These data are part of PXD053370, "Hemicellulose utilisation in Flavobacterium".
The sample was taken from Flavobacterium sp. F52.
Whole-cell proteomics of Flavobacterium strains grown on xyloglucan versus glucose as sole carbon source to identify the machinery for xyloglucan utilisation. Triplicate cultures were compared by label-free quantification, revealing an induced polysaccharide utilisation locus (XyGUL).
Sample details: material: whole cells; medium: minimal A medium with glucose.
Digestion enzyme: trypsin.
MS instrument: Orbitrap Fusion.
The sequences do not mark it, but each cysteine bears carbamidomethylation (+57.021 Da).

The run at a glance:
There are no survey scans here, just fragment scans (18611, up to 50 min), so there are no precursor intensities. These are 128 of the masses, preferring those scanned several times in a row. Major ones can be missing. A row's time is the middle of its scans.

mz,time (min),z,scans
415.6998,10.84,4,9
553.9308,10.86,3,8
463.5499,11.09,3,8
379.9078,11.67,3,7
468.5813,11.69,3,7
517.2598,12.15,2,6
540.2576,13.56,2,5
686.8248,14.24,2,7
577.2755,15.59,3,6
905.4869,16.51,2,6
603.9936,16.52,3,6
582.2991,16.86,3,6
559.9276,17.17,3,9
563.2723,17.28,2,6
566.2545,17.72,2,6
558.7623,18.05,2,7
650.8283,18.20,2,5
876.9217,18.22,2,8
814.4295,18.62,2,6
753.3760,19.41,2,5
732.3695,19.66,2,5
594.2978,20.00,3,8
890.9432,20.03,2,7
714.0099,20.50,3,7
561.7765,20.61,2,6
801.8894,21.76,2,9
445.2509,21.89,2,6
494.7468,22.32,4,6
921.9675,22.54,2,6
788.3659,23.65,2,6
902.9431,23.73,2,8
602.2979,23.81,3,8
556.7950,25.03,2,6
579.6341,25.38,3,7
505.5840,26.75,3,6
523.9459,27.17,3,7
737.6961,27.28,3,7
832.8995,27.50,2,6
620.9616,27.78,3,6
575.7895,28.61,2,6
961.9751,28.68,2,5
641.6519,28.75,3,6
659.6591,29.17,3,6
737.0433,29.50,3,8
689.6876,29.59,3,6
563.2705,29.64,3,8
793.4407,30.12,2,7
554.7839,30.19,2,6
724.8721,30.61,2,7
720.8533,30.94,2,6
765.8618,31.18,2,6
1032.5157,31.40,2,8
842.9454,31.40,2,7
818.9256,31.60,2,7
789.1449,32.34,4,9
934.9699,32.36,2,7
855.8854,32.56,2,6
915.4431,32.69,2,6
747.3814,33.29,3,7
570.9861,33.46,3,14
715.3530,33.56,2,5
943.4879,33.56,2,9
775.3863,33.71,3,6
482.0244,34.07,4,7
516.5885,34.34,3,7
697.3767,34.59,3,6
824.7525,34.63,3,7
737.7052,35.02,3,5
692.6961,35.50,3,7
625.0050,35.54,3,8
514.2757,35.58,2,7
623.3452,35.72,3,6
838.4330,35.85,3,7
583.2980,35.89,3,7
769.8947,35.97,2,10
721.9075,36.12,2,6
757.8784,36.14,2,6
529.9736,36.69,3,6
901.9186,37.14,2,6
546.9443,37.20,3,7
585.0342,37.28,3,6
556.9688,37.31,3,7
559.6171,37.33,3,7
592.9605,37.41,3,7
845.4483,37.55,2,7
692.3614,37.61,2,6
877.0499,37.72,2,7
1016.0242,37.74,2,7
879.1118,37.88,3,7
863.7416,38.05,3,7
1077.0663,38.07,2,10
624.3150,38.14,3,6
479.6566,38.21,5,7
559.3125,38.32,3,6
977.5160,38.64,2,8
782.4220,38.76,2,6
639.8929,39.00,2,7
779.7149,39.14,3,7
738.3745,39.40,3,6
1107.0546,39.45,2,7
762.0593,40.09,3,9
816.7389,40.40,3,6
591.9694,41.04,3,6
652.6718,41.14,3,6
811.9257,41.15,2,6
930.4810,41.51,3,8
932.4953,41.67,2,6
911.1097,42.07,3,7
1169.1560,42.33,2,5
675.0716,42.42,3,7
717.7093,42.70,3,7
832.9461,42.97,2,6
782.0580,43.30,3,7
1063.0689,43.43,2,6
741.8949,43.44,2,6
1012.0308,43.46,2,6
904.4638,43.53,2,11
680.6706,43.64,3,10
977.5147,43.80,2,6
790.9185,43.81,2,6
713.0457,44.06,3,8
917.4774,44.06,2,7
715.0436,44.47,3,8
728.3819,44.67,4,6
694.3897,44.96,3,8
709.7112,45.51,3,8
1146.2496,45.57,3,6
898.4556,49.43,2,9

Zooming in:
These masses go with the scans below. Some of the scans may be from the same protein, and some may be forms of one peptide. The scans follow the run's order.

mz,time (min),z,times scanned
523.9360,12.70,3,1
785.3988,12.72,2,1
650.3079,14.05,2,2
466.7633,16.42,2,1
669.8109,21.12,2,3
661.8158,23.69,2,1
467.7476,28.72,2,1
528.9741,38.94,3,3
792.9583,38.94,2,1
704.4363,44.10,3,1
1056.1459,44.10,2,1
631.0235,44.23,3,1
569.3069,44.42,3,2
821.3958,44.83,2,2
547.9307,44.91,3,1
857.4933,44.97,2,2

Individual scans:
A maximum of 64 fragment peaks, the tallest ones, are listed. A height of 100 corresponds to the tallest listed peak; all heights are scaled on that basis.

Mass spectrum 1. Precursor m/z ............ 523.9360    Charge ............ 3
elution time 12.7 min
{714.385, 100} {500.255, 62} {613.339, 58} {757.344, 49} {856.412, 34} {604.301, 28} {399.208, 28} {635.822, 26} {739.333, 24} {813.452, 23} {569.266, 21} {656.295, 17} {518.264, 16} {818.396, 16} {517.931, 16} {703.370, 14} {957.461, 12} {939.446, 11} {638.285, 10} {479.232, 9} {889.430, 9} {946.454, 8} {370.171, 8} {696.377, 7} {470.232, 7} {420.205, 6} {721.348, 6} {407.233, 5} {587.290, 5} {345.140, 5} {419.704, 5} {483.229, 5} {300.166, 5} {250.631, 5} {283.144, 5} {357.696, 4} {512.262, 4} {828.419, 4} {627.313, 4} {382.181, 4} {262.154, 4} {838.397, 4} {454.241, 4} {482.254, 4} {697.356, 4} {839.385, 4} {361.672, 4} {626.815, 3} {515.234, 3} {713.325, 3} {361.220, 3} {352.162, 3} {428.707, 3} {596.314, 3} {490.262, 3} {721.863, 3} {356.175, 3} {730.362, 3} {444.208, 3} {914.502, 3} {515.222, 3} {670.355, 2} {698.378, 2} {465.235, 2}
Peak assignments: y2+ +SR at 262.15 | y3+ +H at 399.21 | y4+ +T at 500.26 | y4++ at 250.63 | y5+ +L at 613.34 | y6+ +T at 714.39 | y6++ at 357.70 | y7+ +V at 813.45 | y7++ at 407.23 | y8+ +T at 914.50 | y11++ +GDS at 587.29 | y12++ +P at 635.82 | y14++ +GN at 721.35 | b3+ +KGN at 300.17 | b5+ +PG at 454.24 | b6+ +D at 569.27 | b7+ +S at 656.30 | b8+ +T at 757.34 | b9+ +V at 856.41 | b9++ at 428.71 | b10+ +T at 957.46 | b10++ at 479.23 | y3-NH3+ at 382.18 | y4-NH3+ at 483.23 | y5-NH3+ at 596.31 | y6-H2O+ at 696.38 | y6-NH3+ at 697.36 | y12-H2O++ at 626.82 | y12-NH3++ at 627.31 | b3-NH3+ at 283.14 | b7-H2O+ at 638.29 | b8-H2O+ at 739.33 | b8-H2O++ at 370.17 | b9-H2O+ at 838.40 | b9-NH3+ at 839.39 | b9-H2O++ at 419.70 | b10-H2O+ at 939.45 | b10-H2O++ at 470.23 | a9+ at 828.42 | prec-H2O+++ at 517.93 | prec-NH3+++ at 518.26
Leading candidate: KGNPGDSTVTLTHSR
Reliability: 0.99
Protein: Bifunctional protein FolD (folD, A0ABY0M461, Flavobacterium anhuiense)

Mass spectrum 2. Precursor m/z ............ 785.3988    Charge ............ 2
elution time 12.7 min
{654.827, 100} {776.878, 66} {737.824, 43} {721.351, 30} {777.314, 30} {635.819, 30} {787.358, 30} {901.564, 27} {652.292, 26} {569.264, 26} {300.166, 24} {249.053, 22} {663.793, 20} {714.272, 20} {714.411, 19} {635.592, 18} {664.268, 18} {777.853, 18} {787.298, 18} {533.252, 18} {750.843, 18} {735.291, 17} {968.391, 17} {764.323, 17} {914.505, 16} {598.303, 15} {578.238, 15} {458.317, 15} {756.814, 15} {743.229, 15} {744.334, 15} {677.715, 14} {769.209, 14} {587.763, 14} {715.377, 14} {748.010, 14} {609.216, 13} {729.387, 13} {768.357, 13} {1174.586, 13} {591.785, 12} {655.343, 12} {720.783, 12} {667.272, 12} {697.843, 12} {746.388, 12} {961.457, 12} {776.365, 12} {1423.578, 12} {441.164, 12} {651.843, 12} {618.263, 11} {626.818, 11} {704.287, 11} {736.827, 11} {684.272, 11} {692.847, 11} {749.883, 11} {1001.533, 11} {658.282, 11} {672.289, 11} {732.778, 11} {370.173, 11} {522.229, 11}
The same neutral mass as scan 1, at another charge and at about the same time. The peaks in common include that scan's b3+, b6+, y8+, y12++ and y14++.
Peak assignments: y8+ at 914.51 | y9+ +S at 1001.53 | y12++ +PGD at 635.82 | y13++ +N at 692.85 | y14++ +G at 721.35 | b3+ +KGN at 300.17 | b6+ +PGD at 569.26 | b13++ at 654.83 | y12-H2O++ at 626.82 | b8-H2O++ at 370.17 | prec-NH3++ at 776.88
Leading candidate: KGNPGDSTVTLTHSR
Reliability: 0.90
Protein: Bifunctional protein FolD (folD, A0ABY0M461, Flavobacterium anhuiense)

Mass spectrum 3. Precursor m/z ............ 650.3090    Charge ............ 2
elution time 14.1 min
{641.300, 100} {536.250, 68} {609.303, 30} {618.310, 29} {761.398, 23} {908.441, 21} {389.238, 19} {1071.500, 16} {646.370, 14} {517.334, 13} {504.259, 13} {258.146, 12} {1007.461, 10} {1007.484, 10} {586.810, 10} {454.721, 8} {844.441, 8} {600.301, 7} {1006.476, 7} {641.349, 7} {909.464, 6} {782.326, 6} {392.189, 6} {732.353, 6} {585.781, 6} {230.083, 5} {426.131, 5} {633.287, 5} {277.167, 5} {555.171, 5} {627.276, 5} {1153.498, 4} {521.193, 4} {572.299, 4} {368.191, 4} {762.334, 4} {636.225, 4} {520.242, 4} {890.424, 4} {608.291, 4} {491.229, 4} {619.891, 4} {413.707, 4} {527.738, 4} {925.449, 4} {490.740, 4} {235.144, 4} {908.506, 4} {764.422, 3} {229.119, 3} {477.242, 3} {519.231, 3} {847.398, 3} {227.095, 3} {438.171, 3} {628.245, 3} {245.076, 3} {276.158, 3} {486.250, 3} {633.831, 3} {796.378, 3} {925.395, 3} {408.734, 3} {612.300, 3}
Peak assignments: y2+ +EK at 276.16 | y3+ +I at 389.24 | y4+ +K at 517.33 | y5+ +E at 646.37 | y6+ +D at 761.40 | y7+ +M(+15.99) at 908.44 | y7++ at 454.72 | y8+ +Y at 1071.50 | y8++ at 536.25 | y9++ +V at 585.78 | b2+ +EV at 229.12 | b3+ +Y at 392.19 | b9+ at 1153.50 | y2-H2O+ at 258.15 | y7-CH4SO+ at 844.44 | y7-H2O+ at 890.42 | y8-NH3++ at 527.74 | b5-H2O+ at 636.23 | prec-CH4SO++ at 618.31 | prec-H2O++ at 641.30 | int DE at 245.08 | int YM(+15.99)D at 426.13 | int YM(+15.99)DE at 555.17
Leading candidate: EVYM(+15.99)DEKIEK
Reliability: 0.99
Protein: ATPase (BB050_01846, A0A1G5CLH1, Flavobacterium anhuiense)

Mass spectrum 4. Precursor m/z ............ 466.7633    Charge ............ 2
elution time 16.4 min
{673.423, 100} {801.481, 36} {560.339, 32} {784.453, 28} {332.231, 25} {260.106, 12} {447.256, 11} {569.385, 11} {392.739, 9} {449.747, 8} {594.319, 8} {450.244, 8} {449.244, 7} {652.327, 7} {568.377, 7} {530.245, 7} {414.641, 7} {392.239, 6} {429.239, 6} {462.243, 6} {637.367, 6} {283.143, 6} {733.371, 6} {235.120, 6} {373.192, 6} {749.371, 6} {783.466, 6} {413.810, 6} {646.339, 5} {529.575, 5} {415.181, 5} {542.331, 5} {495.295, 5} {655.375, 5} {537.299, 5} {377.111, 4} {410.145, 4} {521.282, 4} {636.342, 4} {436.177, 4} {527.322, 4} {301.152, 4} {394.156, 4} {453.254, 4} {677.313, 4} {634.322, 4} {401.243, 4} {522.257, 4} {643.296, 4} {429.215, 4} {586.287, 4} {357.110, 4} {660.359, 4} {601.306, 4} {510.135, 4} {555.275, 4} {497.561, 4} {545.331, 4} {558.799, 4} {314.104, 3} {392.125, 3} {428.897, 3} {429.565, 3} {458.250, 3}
Peak assignments: y3+ +GKK at 332.23 | y4+ +D at 447.26 | y5+ +L at 560.34 | y6+ +L at 673.42 | y7+ +Q at 801.48 | y7++ at 401.24 | b2+ +MQ at 260.11 | b3+ +L at 373.19 | b5+ +LD at 601.31 | y4-H2O+ at 429.24 | y5-H2O+ at 542.33 | y7-H2O+ at 783.47 | y7-NH3+ at 784.45 | y7-H2O++ at 392.24 | y7-NH3++ at 392.74 | prec-NH3++ at 458.25 | int DGK at 301.15
Leading candidate: MQLLDGKK
Reliability: 0.98
Protein: Bifunctional protein FolD (folD, A0ABY0M461, Flavobacterium anhuiense)

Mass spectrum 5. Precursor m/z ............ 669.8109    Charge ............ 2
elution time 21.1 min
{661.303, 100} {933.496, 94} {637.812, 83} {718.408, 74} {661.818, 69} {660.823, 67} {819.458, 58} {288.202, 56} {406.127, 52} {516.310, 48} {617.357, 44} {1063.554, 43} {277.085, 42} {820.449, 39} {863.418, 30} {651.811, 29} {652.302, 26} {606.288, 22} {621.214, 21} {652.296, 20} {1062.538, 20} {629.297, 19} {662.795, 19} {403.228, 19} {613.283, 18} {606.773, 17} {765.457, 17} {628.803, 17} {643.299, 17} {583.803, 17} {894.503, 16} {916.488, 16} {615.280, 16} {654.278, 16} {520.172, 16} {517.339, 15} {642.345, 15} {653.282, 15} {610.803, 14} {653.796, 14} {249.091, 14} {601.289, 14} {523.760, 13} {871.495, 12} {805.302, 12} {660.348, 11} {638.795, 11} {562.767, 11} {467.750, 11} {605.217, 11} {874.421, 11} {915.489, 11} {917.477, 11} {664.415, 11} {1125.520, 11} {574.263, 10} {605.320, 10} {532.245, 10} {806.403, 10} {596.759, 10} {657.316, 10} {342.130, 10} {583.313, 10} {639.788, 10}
Peak assignments: y2+ +IR at 288.20 | y3+ +D at 403.23 | y4+ +L at 516.31 | y5+ +T at 617.36 | y6+ +T at 718.41 | y7+ +T at 819.46 | y8+ +N at 933.50 | y9+ +E at 1062.54 | b2+ +M(+15.99)E at 277.09 | b3+ +E at 406.13 | b4+ +N at 520.17 | b5+ +T at 621.21 | y8-H2O+ at 915.49 | b3-CH4SO+ at 342.13 | b7-H2O+ at 805.30 | a2+ at 249.09 | prec-CH4SO++ at 637.81 | prec-NH3++ at 661.30
Leading candidate: M(+15.99)EENTTTLDIR
Reliability: 0.99
Protein: ATPase (BB050_01846, A0A1G5CLH1, Flavobacterium anhuiense)

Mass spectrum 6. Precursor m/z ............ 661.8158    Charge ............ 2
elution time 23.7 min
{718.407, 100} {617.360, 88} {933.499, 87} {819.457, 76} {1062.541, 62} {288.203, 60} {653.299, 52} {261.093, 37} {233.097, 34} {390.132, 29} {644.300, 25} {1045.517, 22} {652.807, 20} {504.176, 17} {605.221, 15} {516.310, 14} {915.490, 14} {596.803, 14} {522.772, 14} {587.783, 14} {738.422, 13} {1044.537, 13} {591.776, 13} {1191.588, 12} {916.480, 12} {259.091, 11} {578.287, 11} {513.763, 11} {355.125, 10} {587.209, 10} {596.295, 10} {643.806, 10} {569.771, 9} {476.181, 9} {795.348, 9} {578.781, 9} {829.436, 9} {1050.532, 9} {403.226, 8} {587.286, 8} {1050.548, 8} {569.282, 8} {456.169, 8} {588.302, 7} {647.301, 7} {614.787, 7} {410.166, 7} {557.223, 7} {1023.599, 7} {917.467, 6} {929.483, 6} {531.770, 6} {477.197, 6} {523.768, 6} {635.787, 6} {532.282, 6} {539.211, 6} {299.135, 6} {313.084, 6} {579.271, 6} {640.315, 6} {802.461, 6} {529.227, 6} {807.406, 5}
Compared with scan 5, the neutral mass is about 15.99 Da lighter. The peaks in common include scan 5's y2+, y3+, y4+, y5+, y6+, y7+, y8+ and y9+. Shifted by that mass: scan 5's b2+ to 261.09, b3+ to 390.13, b4+ to 504.18, b5+ to 605.22.
Peak assignments: y2+ +IR at 288.20 | y3+ +D at 403.23 | y4+ +L at 516.31 | y5+ +T at 617.36 | y6+ +T at 718.41 | y7+ +T at 819.46 | y8+ +N at 933.50 | y9+ +E at 1062.54 | y9++ at 531.77 | y10+ +E at 1191.59 | y10++ at 596.30 | b2+ +ME at 261.09 | b3+ +E at 390.13 | b4+ +N at 504.18 | b5+ +T at 605.22 | y8-H2O+ at 915.49 | y8-NH3+ at 916.48 | y9-H2O+ at 1044.54 | y9-NH3+ at 1045.52 | y9-H2O++ at 522.77 | y10-H2O++ at 587.29 | y10-NH3++ at 587.78 | b5-H2O+ at 587.21 | a2+ at 233.10 | a4+ at 476.18 | prec-H2O++ at 652.81 | prec-NH3++ at 653.30 | int EE at 259.09
Leading candidate: MEENTTTLDIR
Reliability: 0.99
Protein: ATPase (BB050_01846, A0A1G5CLH1, Flavobacterium anhuiense)

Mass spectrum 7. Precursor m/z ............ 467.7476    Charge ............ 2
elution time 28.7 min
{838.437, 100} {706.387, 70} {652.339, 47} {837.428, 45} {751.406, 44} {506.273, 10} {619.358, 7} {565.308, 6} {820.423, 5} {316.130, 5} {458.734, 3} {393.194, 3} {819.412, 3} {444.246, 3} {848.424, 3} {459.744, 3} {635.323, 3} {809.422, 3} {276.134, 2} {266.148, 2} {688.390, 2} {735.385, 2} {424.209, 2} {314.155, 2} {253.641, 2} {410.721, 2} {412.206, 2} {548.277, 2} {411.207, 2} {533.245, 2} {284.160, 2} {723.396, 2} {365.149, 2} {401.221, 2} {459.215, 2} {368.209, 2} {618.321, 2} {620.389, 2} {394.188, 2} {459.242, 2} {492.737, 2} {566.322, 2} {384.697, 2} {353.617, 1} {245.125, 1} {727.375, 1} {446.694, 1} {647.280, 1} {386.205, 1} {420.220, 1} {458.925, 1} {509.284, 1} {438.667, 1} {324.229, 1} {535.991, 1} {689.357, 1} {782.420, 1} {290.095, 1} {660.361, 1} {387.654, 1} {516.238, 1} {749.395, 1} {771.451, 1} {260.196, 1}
Peak assignments: y3+ +MSR at 393.19 | y4+ +L at 506.27 | y4++ at 253.64 | y5+ +I at 619.36 | y6+ +S at 706.39 | y7+ +M at 837.43 | b3+ +PMS at 316.13 | y2-NH3+ at 245.13 | y6-NH3+ at 689.36 | y7-H2O+ at 819.41 | b4-H2O+ at 411.21 | prec-H2O++ at 458.73
Leading candidate: PMSILMSR
Reliability: 0.98
Protein: Bifunctional protein FolD (folD, A0ABY0M461, Flavobacterium anhuiense)

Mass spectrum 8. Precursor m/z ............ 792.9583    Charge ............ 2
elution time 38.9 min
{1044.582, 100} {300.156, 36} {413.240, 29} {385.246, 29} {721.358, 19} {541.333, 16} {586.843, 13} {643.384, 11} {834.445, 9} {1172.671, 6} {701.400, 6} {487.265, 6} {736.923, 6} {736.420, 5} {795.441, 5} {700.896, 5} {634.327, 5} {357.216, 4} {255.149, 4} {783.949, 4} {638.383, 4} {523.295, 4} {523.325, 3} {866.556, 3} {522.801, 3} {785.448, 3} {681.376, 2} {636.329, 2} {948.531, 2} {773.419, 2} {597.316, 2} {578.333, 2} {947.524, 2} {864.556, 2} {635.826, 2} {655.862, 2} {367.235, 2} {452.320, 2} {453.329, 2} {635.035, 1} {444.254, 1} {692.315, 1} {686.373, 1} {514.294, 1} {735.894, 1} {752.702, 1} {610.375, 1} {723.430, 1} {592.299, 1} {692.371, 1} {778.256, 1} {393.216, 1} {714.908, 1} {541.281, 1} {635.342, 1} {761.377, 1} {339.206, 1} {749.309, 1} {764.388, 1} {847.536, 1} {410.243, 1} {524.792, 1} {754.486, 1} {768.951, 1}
Peak assignments: y5+ at 487.27 | y6+ +F at 634.33 | y7+ +S at 721.36 | y8+ +I at 834.45 | y9+ +L at 947.52 | y10+ +P at 1044.58 | y10++ at 522.80 | y11+ +K at 1172.67 | y11++ at 586.84 | y12++ +L at 643.38 | y13++ +D at 700.90 | y14++ +A at 736.42 | b3+ +LAD at 300.16 | b4+ +L at 413.24 | b5+ +K at 541.33 | b6+ +P at 638.38 | b8+ +LI at 864.56 | b11++ +SFG at 578.33 | y2-NH3+ at 255.15 | y13-NH3++ at 692.37 | b5-H2O+ at 523.33 | b7-H2O++ at 367.24 | b8-NH3+ at 847.54 | a4+ at 385.25 | prec-H2O++ at 783.95 | int DLK at 357.22 | int LKPL at 452.32 | y13++ iso1 at 701.40 | y14++ iso1 at 736.92 | y9+ iso1 at 948.53
Leading candidate: LADLKPLISFGASPR
Reliability: 0.99
Protein: ATPase (BB050_01846, A0A1G5CLH1, Flavobacterium anhuiense)

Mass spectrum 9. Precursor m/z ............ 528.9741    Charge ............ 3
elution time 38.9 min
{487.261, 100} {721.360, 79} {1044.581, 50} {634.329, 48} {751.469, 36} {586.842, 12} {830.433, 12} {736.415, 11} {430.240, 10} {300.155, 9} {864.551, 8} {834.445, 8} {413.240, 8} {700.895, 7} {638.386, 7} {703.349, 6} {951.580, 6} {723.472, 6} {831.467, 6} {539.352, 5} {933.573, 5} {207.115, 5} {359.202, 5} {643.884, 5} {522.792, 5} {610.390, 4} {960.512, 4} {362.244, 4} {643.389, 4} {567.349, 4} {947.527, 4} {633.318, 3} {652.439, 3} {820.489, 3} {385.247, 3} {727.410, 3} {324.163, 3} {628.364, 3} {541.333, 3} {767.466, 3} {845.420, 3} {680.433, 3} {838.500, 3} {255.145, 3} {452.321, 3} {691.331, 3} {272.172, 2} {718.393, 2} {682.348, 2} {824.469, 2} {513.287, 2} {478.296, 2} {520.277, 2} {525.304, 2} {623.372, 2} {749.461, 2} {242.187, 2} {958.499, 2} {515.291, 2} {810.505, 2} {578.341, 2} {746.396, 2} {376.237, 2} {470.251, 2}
Same neutral mass as scan 8, at another charge and at about the same time. Shared peaks include scan 8's y8+, y9+, y10+, y10++, y11++, y12++, y13++ and y14++.
Peak assignments: y2+ +PR at 272.17 | y3+ +S at 359.20 | y4+ +A at 430.24 | y5+ +G at 487.26 | y6+ +F at 634.33 | y7+ +S at 721.36 | y8+ +I at 834.45 | y9+ +L at 947.53 | y10+ +P at 1044.58 | y10++ at 522.79 | y11++ +K at 586.84 | y12++ +L at 643.39 | y13++ +D at 700.90 | y14++ +A at 736.42 | b3+ +LAD at 300.16 | b4+ +L at 413.24 | b5+ +K at 541.33 | b6+ +P at 638.39 | b7+ +L at 751.47 | b7++ at 376.24 | b8+ +I at 864.55 | b9+ +S at 951.58 | b11++ +FG at 578.34 | y2-NH3+ at 255.15 | y7-H2O+ at 703.35 | y14-H2O++ at 727.41 | b9-H2O+ at 933.57 | a6+ at 610.39 | a7+ at 723.47 | int LK at 242.19 | int LKPL at 452.32
Leading candidate: LADLKPLISFGASPR
Reliability: 0.99
Protein: ATPase (BB050_01846, A0A1G5CLH1, Flavobacterium anhuiense)

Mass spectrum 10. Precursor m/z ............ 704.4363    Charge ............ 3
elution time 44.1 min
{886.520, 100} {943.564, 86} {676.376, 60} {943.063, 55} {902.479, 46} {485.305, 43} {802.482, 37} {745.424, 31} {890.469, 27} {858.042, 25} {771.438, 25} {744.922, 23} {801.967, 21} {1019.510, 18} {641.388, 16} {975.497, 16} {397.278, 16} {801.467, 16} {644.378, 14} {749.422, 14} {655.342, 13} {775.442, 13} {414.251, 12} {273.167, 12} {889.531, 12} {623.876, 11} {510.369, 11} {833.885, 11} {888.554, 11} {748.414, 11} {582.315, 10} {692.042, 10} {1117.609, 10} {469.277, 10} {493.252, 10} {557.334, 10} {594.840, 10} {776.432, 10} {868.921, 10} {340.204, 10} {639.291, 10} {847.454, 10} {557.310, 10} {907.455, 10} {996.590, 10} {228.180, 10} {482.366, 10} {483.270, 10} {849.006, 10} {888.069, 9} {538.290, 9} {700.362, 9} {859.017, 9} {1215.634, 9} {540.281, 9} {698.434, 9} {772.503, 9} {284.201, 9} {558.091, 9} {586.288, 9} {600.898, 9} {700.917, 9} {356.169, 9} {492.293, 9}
Peak assignments: y5+ at 485.31 | y7+ +GV at 641.39 | y10+ +LLE at 996.59 | y12++ +HI at 623.88 | y15++ +GQG at 744.92 | y16++ +L at 801.47 | y18++ +GL at 886.52 | y19++ +I at 943.06 | b4+ at 397.28 | b5+ +L at 510.37 | y17-H2O++ at 849.01 | a5+ at 482.37 | prec-H2O+++ at 698.43 | y15++ iso1 at 745.42 | y16++ iso1 at 801.97 | y19++ iso1 at 943.56
Leading candidate: LLIGLLGQGHILLEGVPGLAK
Reliability: 0.90
Protein: ATPase (BB050_01846, A0A1G5CLH1, Flavobacterium anhuiense)

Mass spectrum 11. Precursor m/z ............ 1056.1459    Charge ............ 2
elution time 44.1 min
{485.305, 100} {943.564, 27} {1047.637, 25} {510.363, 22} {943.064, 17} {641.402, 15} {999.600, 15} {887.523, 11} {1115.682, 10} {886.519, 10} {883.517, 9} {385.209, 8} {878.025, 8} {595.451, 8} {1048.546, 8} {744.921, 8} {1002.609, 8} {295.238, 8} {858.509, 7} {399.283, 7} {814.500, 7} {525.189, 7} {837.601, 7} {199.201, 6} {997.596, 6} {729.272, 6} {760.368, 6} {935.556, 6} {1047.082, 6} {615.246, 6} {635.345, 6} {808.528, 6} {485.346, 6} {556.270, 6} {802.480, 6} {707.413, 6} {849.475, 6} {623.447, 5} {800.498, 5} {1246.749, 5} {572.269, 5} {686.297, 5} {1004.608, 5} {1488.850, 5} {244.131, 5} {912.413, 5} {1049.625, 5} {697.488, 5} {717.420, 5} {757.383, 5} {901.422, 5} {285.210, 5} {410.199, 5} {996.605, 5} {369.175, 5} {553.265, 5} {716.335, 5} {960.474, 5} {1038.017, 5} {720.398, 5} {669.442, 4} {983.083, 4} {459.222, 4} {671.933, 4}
The same neutral mass as scan 10, in a different charge state and at about the same time. The peaks in common include that scan's b5+, y5+, y7+, y10+, y15++, y18++ and y19++.
Peak assignments: y5+ at 485.31 | y7+ +GV at 641.40 | y9+ +LE at 883.52 | y10+ +L at 996.61 | y12+ +HI at 1246.75 | y15+ +GQG at 1488.85 | y15++ at 744.92 | y18++ +GLL at 886.52 | y19++ +I at 943.06 | y20++ +L at 999.60 | b5+ at 510.36 | b6+ +L at 623.45 | b8+ +GQ at 808.53 | b10+ +GH at 1002.61 | b11+ +I at 1115.68 | b20++ at 983.08 | y14-H2O++ at 707.41 | y18-NH3++ at 878.03 | a6+ at 595.45 | prec-NH3++ at 1047.64 | y19++ iso1 at 943.56
Leading candidate: LLIGLLGQGHILLEGVPGLAK
Reliability: 0.99
Protein: ATPase (BB050_01846, A0A1G5CLH1, Flavobacterium anhuiense)

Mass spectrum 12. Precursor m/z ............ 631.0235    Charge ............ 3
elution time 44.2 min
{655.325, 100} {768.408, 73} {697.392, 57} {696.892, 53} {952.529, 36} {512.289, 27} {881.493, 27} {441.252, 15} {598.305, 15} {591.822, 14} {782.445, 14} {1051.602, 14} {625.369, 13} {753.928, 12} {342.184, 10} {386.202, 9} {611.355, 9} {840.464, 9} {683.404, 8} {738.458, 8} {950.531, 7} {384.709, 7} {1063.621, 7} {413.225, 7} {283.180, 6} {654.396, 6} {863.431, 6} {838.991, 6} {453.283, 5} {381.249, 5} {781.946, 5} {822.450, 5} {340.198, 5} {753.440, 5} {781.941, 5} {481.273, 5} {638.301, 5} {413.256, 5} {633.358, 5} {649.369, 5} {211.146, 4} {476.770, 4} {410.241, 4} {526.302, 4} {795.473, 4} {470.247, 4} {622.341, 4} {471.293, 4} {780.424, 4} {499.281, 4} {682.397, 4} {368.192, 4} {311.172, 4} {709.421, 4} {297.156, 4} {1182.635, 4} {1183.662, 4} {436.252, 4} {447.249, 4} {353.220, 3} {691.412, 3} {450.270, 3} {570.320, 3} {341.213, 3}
Peak assignments: y3+ +THR at 413.23 | y5+ +GQ at 598.31 | y6+ +G at 655.33 | y7+ +I at 768.41 | y7++ at 384.71 | y8+ +I at 881.49 | y8++ at 441.25 | y9+ +A at 952.53 | y9++ at 476.77 | y10+ +V at 1051.60 | y10++ at 526.30 | y11+ +M at 1182.64 | y11++ at 591.82 | y13++ +PL at 696.89 | y14++ +L at 753.44 | y15++ +G at 781.95 | b5+ at 386.20 | b6+ +L at 499.28 | b8+ +PL at 709.42 | b9+ +M at 840.46 | y6-NH3+ at 638.30 | b4-H2O+ at 311.17 | b5-H2O+ at 368.19 | b6-H2O+ at 481.27 | b8-H2O+ at 691.41 | b9-H2O+ at 822.45 | a6+ at 471.29 | int LP at 211.15 | int PLM at 342.18 | int LGLP at 381.25 | int PLMVA at 512.29 | int PLMVAI at 625.37 | y13++ iso1 at 697.39
Leading candidate: AGSLGLPLMVAIIGGQTHR
Reliability: 0.99
Protein: Alkanal monooxygenase alpha chain (luxA_2, A0AAC9D3C9, Flavobacterium anhuiense)

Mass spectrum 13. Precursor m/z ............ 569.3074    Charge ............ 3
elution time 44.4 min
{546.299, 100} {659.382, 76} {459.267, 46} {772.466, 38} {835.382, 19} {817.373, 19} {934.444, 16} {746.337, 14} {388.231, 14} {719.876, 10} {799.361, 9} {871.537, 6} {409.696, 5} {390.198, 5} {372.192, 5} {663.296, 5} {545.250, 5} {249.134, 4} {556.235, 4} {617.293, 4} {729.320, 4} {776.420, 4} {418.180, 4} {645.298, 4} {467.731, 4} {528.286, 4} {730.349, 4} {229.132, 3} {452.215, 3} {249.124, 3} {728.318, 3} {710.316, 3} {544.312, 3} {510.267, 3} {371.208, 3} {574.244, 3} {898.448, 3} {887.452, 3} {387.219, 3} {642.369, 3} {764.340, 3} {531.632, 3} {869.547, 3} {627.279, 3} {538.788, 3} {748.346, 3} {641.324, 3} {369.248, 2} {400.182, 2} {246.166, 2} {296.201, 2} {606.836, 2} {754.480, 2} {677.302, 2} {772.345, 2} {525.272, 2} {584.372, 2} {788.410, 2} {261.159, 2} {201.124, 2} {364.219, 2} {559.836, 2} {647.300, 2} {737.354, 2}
Peak assignments: y4+ at 388.23 | y5+ +A at 459.27 | y6+ +S at 546.30 | y7+ +L at 659.38 | y8+ +I at 772.47 | y9+ +V at 871.54 | b3+ +EFL at 390.20 | b6+ +DSA at 663.30 | b7+ +T at 764.34 | b8+ +A at 835.38 | b9+ +V at 934.44 | y2-NH3+ at 229.13 | y6-H2O+ at 528.29 | b3-H2O+ at 372.19 | b5-H2O+ at 574.24 | b7-H2O+ at 746.34 | b8-H2O+ at 817.37 | a2+ at 249.12 | int LS at 201.12 | int FL at 261.16
Leading candidate: EFLDSATAVILSAAAAR
Reliability: 0.99
Protein: Alkanal monooxygenase alpha chain (luxA_2, A0AAC9D3C9, Flavobacterium anhuiense)

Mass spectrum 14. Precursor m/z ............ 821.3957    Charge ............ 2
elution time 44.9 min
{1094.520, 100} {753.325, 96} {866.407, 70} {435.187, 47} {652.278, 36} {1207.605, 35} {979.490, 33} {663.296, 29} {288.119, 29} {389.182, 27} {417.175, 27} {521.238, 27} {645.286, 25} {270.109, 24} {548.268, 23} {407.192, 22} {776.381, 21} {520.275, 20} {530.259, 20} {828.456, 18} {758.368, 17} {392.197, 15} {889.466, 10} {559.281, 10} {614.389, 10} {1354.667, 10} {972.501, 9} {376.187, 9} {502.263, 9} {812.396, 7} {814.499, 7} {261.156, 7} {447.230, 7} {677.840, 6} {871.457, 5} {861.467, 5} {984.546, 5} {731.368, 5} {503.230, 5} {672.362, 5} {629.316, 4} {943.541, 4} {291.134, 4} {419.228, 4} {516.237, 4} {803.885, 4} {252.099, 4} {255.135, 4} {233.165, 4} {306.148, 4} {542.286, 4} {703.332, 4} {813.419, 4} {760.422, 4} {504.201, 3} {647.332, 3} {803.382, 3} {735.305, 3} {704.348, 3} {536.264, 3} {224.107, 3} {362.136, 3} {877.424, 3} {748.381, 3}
Peak assignments: y2+ +NK at 261.16 | y3+ +M at 392.20 | y4+ +E at 521.24 | y5+ +M at 652.28 | y6+ +T at 753.33 | y7+ +L at 866.41 | y8+ +L at 979.49 | y9+ +D at 1094.52 | y10+ +I at 1207.61 | y11+ +F at 1354.67 | y11++ at 677.84 | b3+ +ESA at 288.12 | b4+ +F at 435.19 | b5+ +I at 548.27 | b6+ +D at 663.30 | b7+ +L at 776.38 | b8+ +L at 889.47 | y4-H2O+ at 503.23 | y12-H2O++ at 704.35 | b3-H2O+ at 270.11 | b4-H2O+ at 417.18 | b5-H2O+ at 530.26 | b6-H2O+ at 645.29 | b7-H2O+ at 758.37 | b8-H2O+ at 871.46 | b9-H2O+ at 972.50 | a4+ at 407.19 | a5+ at 520.28 | a7+ at 748.38 | a8+ at 861.47 | prec-H2O++ at 812.40 | int TME at 362.14 | int FID at 376.19 | int SAFI at 419.23
Leading candidate: ESAFIDLLTMEMNK
Reliability: 0.99
Protein: ATPase (BB050_01846, A0A1G5CLH1, Flavobacterium anhuiense)

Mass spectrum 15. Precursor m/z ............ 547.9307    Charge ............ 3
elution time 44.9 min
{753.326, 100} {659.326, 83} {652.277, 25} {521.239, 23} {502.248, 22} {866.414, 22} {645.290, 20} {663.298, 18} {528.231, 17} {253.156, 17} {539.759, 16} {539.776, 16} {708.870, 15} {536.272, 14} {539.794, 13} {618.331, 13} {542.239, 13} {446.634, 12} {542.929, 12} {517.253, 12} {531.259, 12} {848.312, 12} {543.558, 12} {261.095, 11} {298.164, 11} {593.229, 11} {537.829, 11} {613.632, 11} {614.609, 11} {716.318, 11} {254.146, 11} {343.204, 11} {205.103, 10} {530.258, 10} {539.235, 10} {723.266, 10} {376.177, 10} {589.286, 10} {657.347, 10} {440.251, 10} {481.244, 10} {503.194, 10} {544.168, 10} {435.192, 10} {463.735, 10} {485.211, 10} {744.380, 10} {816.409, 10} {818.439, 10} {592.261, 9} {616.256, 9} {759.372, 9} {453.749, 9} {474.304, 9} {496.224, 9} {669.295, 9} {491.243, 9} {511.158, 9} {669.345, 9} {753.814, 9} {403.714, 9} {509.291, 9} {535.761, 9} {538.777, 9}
The same neutral mass as scan 14, in a different charge state and at about the same time. The peaks in common include that scan's b4+, b6+, y4+, y5+, y6+ and y7+.
Peak assignments: y4+ at 521.24 | y5+ +M at 652.28 | y6+ +T at 753.33 | y7+ +L at 866.41 | b4+ at 435.19 | b6+ +ID at 663.30 | y8-H2O++ at 481.24 | b5-H2O+ at 530.26 | b6-H2O+ at 645.29
Leading candidate: ESAFIDLLTMEMNK
Reliability: 0.90
Protein: ATPase (BB050_01846, A0A1G5CLH1, Flavobacterium anhuiense)

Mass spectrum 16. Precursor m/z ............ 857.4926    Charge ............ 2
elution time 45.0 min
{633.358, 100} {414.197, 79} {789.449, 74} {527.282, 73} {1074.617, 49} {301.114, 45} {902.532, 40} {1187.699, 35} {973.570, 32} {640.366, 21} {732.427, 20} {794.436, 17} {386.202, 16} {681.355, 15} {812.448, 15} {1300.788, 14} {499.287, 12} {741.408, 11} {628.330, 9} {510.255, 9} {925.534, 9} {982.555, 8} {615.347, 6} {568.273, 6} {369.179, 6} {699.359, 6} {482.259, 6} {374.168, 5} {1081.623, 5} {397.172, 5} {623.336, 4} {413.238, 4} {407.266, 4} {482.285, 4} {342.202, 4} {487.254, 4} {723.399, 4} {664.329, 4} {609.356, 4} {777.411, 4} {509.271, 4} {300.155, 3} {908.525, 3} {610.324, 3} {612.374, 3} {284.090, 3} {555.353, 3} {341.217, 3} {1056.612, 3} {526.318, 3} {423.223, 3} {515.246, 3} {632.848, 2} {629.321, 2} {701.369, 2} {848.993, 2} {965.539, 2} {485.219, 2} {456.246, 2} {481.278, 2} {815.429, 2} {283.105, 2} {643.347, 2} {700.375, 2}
Peak assignments: y3+ +FLK at 407.27 | y5+ +PE at 633.36 | y6+ +V at 732.43 | y7+ +G at 789.45 | y8+ +L at 902.53 | y9+ +A at 973.57 | y10+ +T at 1074.62 | y11+ +I at 1187.70 | y12+ +I at 1300.79 | b3+ +NAD at 301.11 | b4+ +I at 414.20 | b5+ +I at 527.28 | b6+ +I at 640.37 | b7+ +T at 741.41 | b8+ +A at 812.45 | b9+ +L at 925.53 | b10+ +G at 982.56 | b11+ +V at 1081.62 | y5-H2O+ at 615.35 | y10-H2O+ at 1056.61 | b3-H2O+ at 283.11 | b3-NH3+ at 284.09 | b4-NH3+ at 397.17 | b5-H2O+ at 509.27 | b5-NH3+ at 510.26 | b6-NH3+ at 623.34 | b7-H2O+ at 723.40 | b8-H2O+ at 794.44 | a4+ at 386.20 | a5+ at 499.29 | a6+ at 612.37 | int ADI at 300.16 | int ALGV at 341.22 | int DII at 342.20 | int PEF at 374.17 | int ADII at 413.24 | int PEFL at 487.25
Leading candidate: NADIIITALGVPEFLK
Reliability: 0.99
Protein: Bifunctional protein FolD (folD, A0ABY0M461, Flavobacterium anhuiense)

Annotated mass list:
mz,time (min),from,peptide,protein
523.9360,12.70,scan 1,KGNPGDSTVTLTHSR,folD
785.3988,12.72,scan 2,KGNPGDSTVTLTHSR,folD
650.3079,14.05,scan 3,EVYM(+15.99)DEKIEK,ATPase (A0A1G5CLH1)
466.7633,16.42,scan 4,MQLLDGKK,folD
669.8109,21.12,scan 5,M(+15.99)EENTTTLDIR,ATPase (A0A1G5CLH1)
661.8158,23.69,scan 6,MEENTTTLDIR,ATPase (A0A1G5CLH1)
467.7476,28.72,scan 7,PMSILMSR,folD
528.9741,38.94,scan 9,LADLKPLISFGASPR,ATPase (A0A1G5CLH1)
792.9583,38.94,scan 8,LADLKPLISFGASPR,ATPase (A0A1G5CLH1)
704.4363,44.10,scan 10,LLIGLLGQGHILLEGVPGLAK,ATPase (A0A1G5CLH1)
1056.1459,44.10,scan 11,LLIGLLGQGHILLEGVPGLAK,ATPase (A0A1G5CLH1)
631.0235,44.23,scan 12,AGSLGLPLMVAIIGGQTHR,Alkanal monooxygenase alpha chain (A0AAC9D3C9)
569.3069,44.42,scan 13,EFLDSATAVILSAAAAR,Alkanal monooxygenase alpha chain (A0AAC9D3C9)
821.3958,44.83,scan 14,ESAFIDLLTMEMNK,ATPase (A0A1G5CLH1)
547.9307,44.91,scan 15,ESAFIDLLTMEMNK,ATPase (A0A1G5CLH1)
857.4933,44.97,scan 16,NADIIITALGVPEFLK,folD

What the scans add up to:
- Scans 1, 2, 4, 7 and 16: 4 peptides of Bifunctional protein FolD (folD, A0ABY0M461, Flavobacterium anhuiense). These scans cover residues 1-8, 172-194 and 204-219 of its 295 residues.
- Scans 3, 5, 6, 8, 9, 10, 11, 14 and 15: 5 peptides of ATPase (BB050_01846, A0A1G5CLH1, Flavobacterium anhuiense). These scans cover residues 1-11, 20-33, 45-65, 229-238 and 255-269 of its 334 residues.
- Scans 12 and 13: 2 peptides of Alkanal monooxygenase alpha chain (luxA_2, A0AAC9D3C9, Flavobacterium anhuiense). These scans cover residues 52-68 and 187-205 of its 340 residues.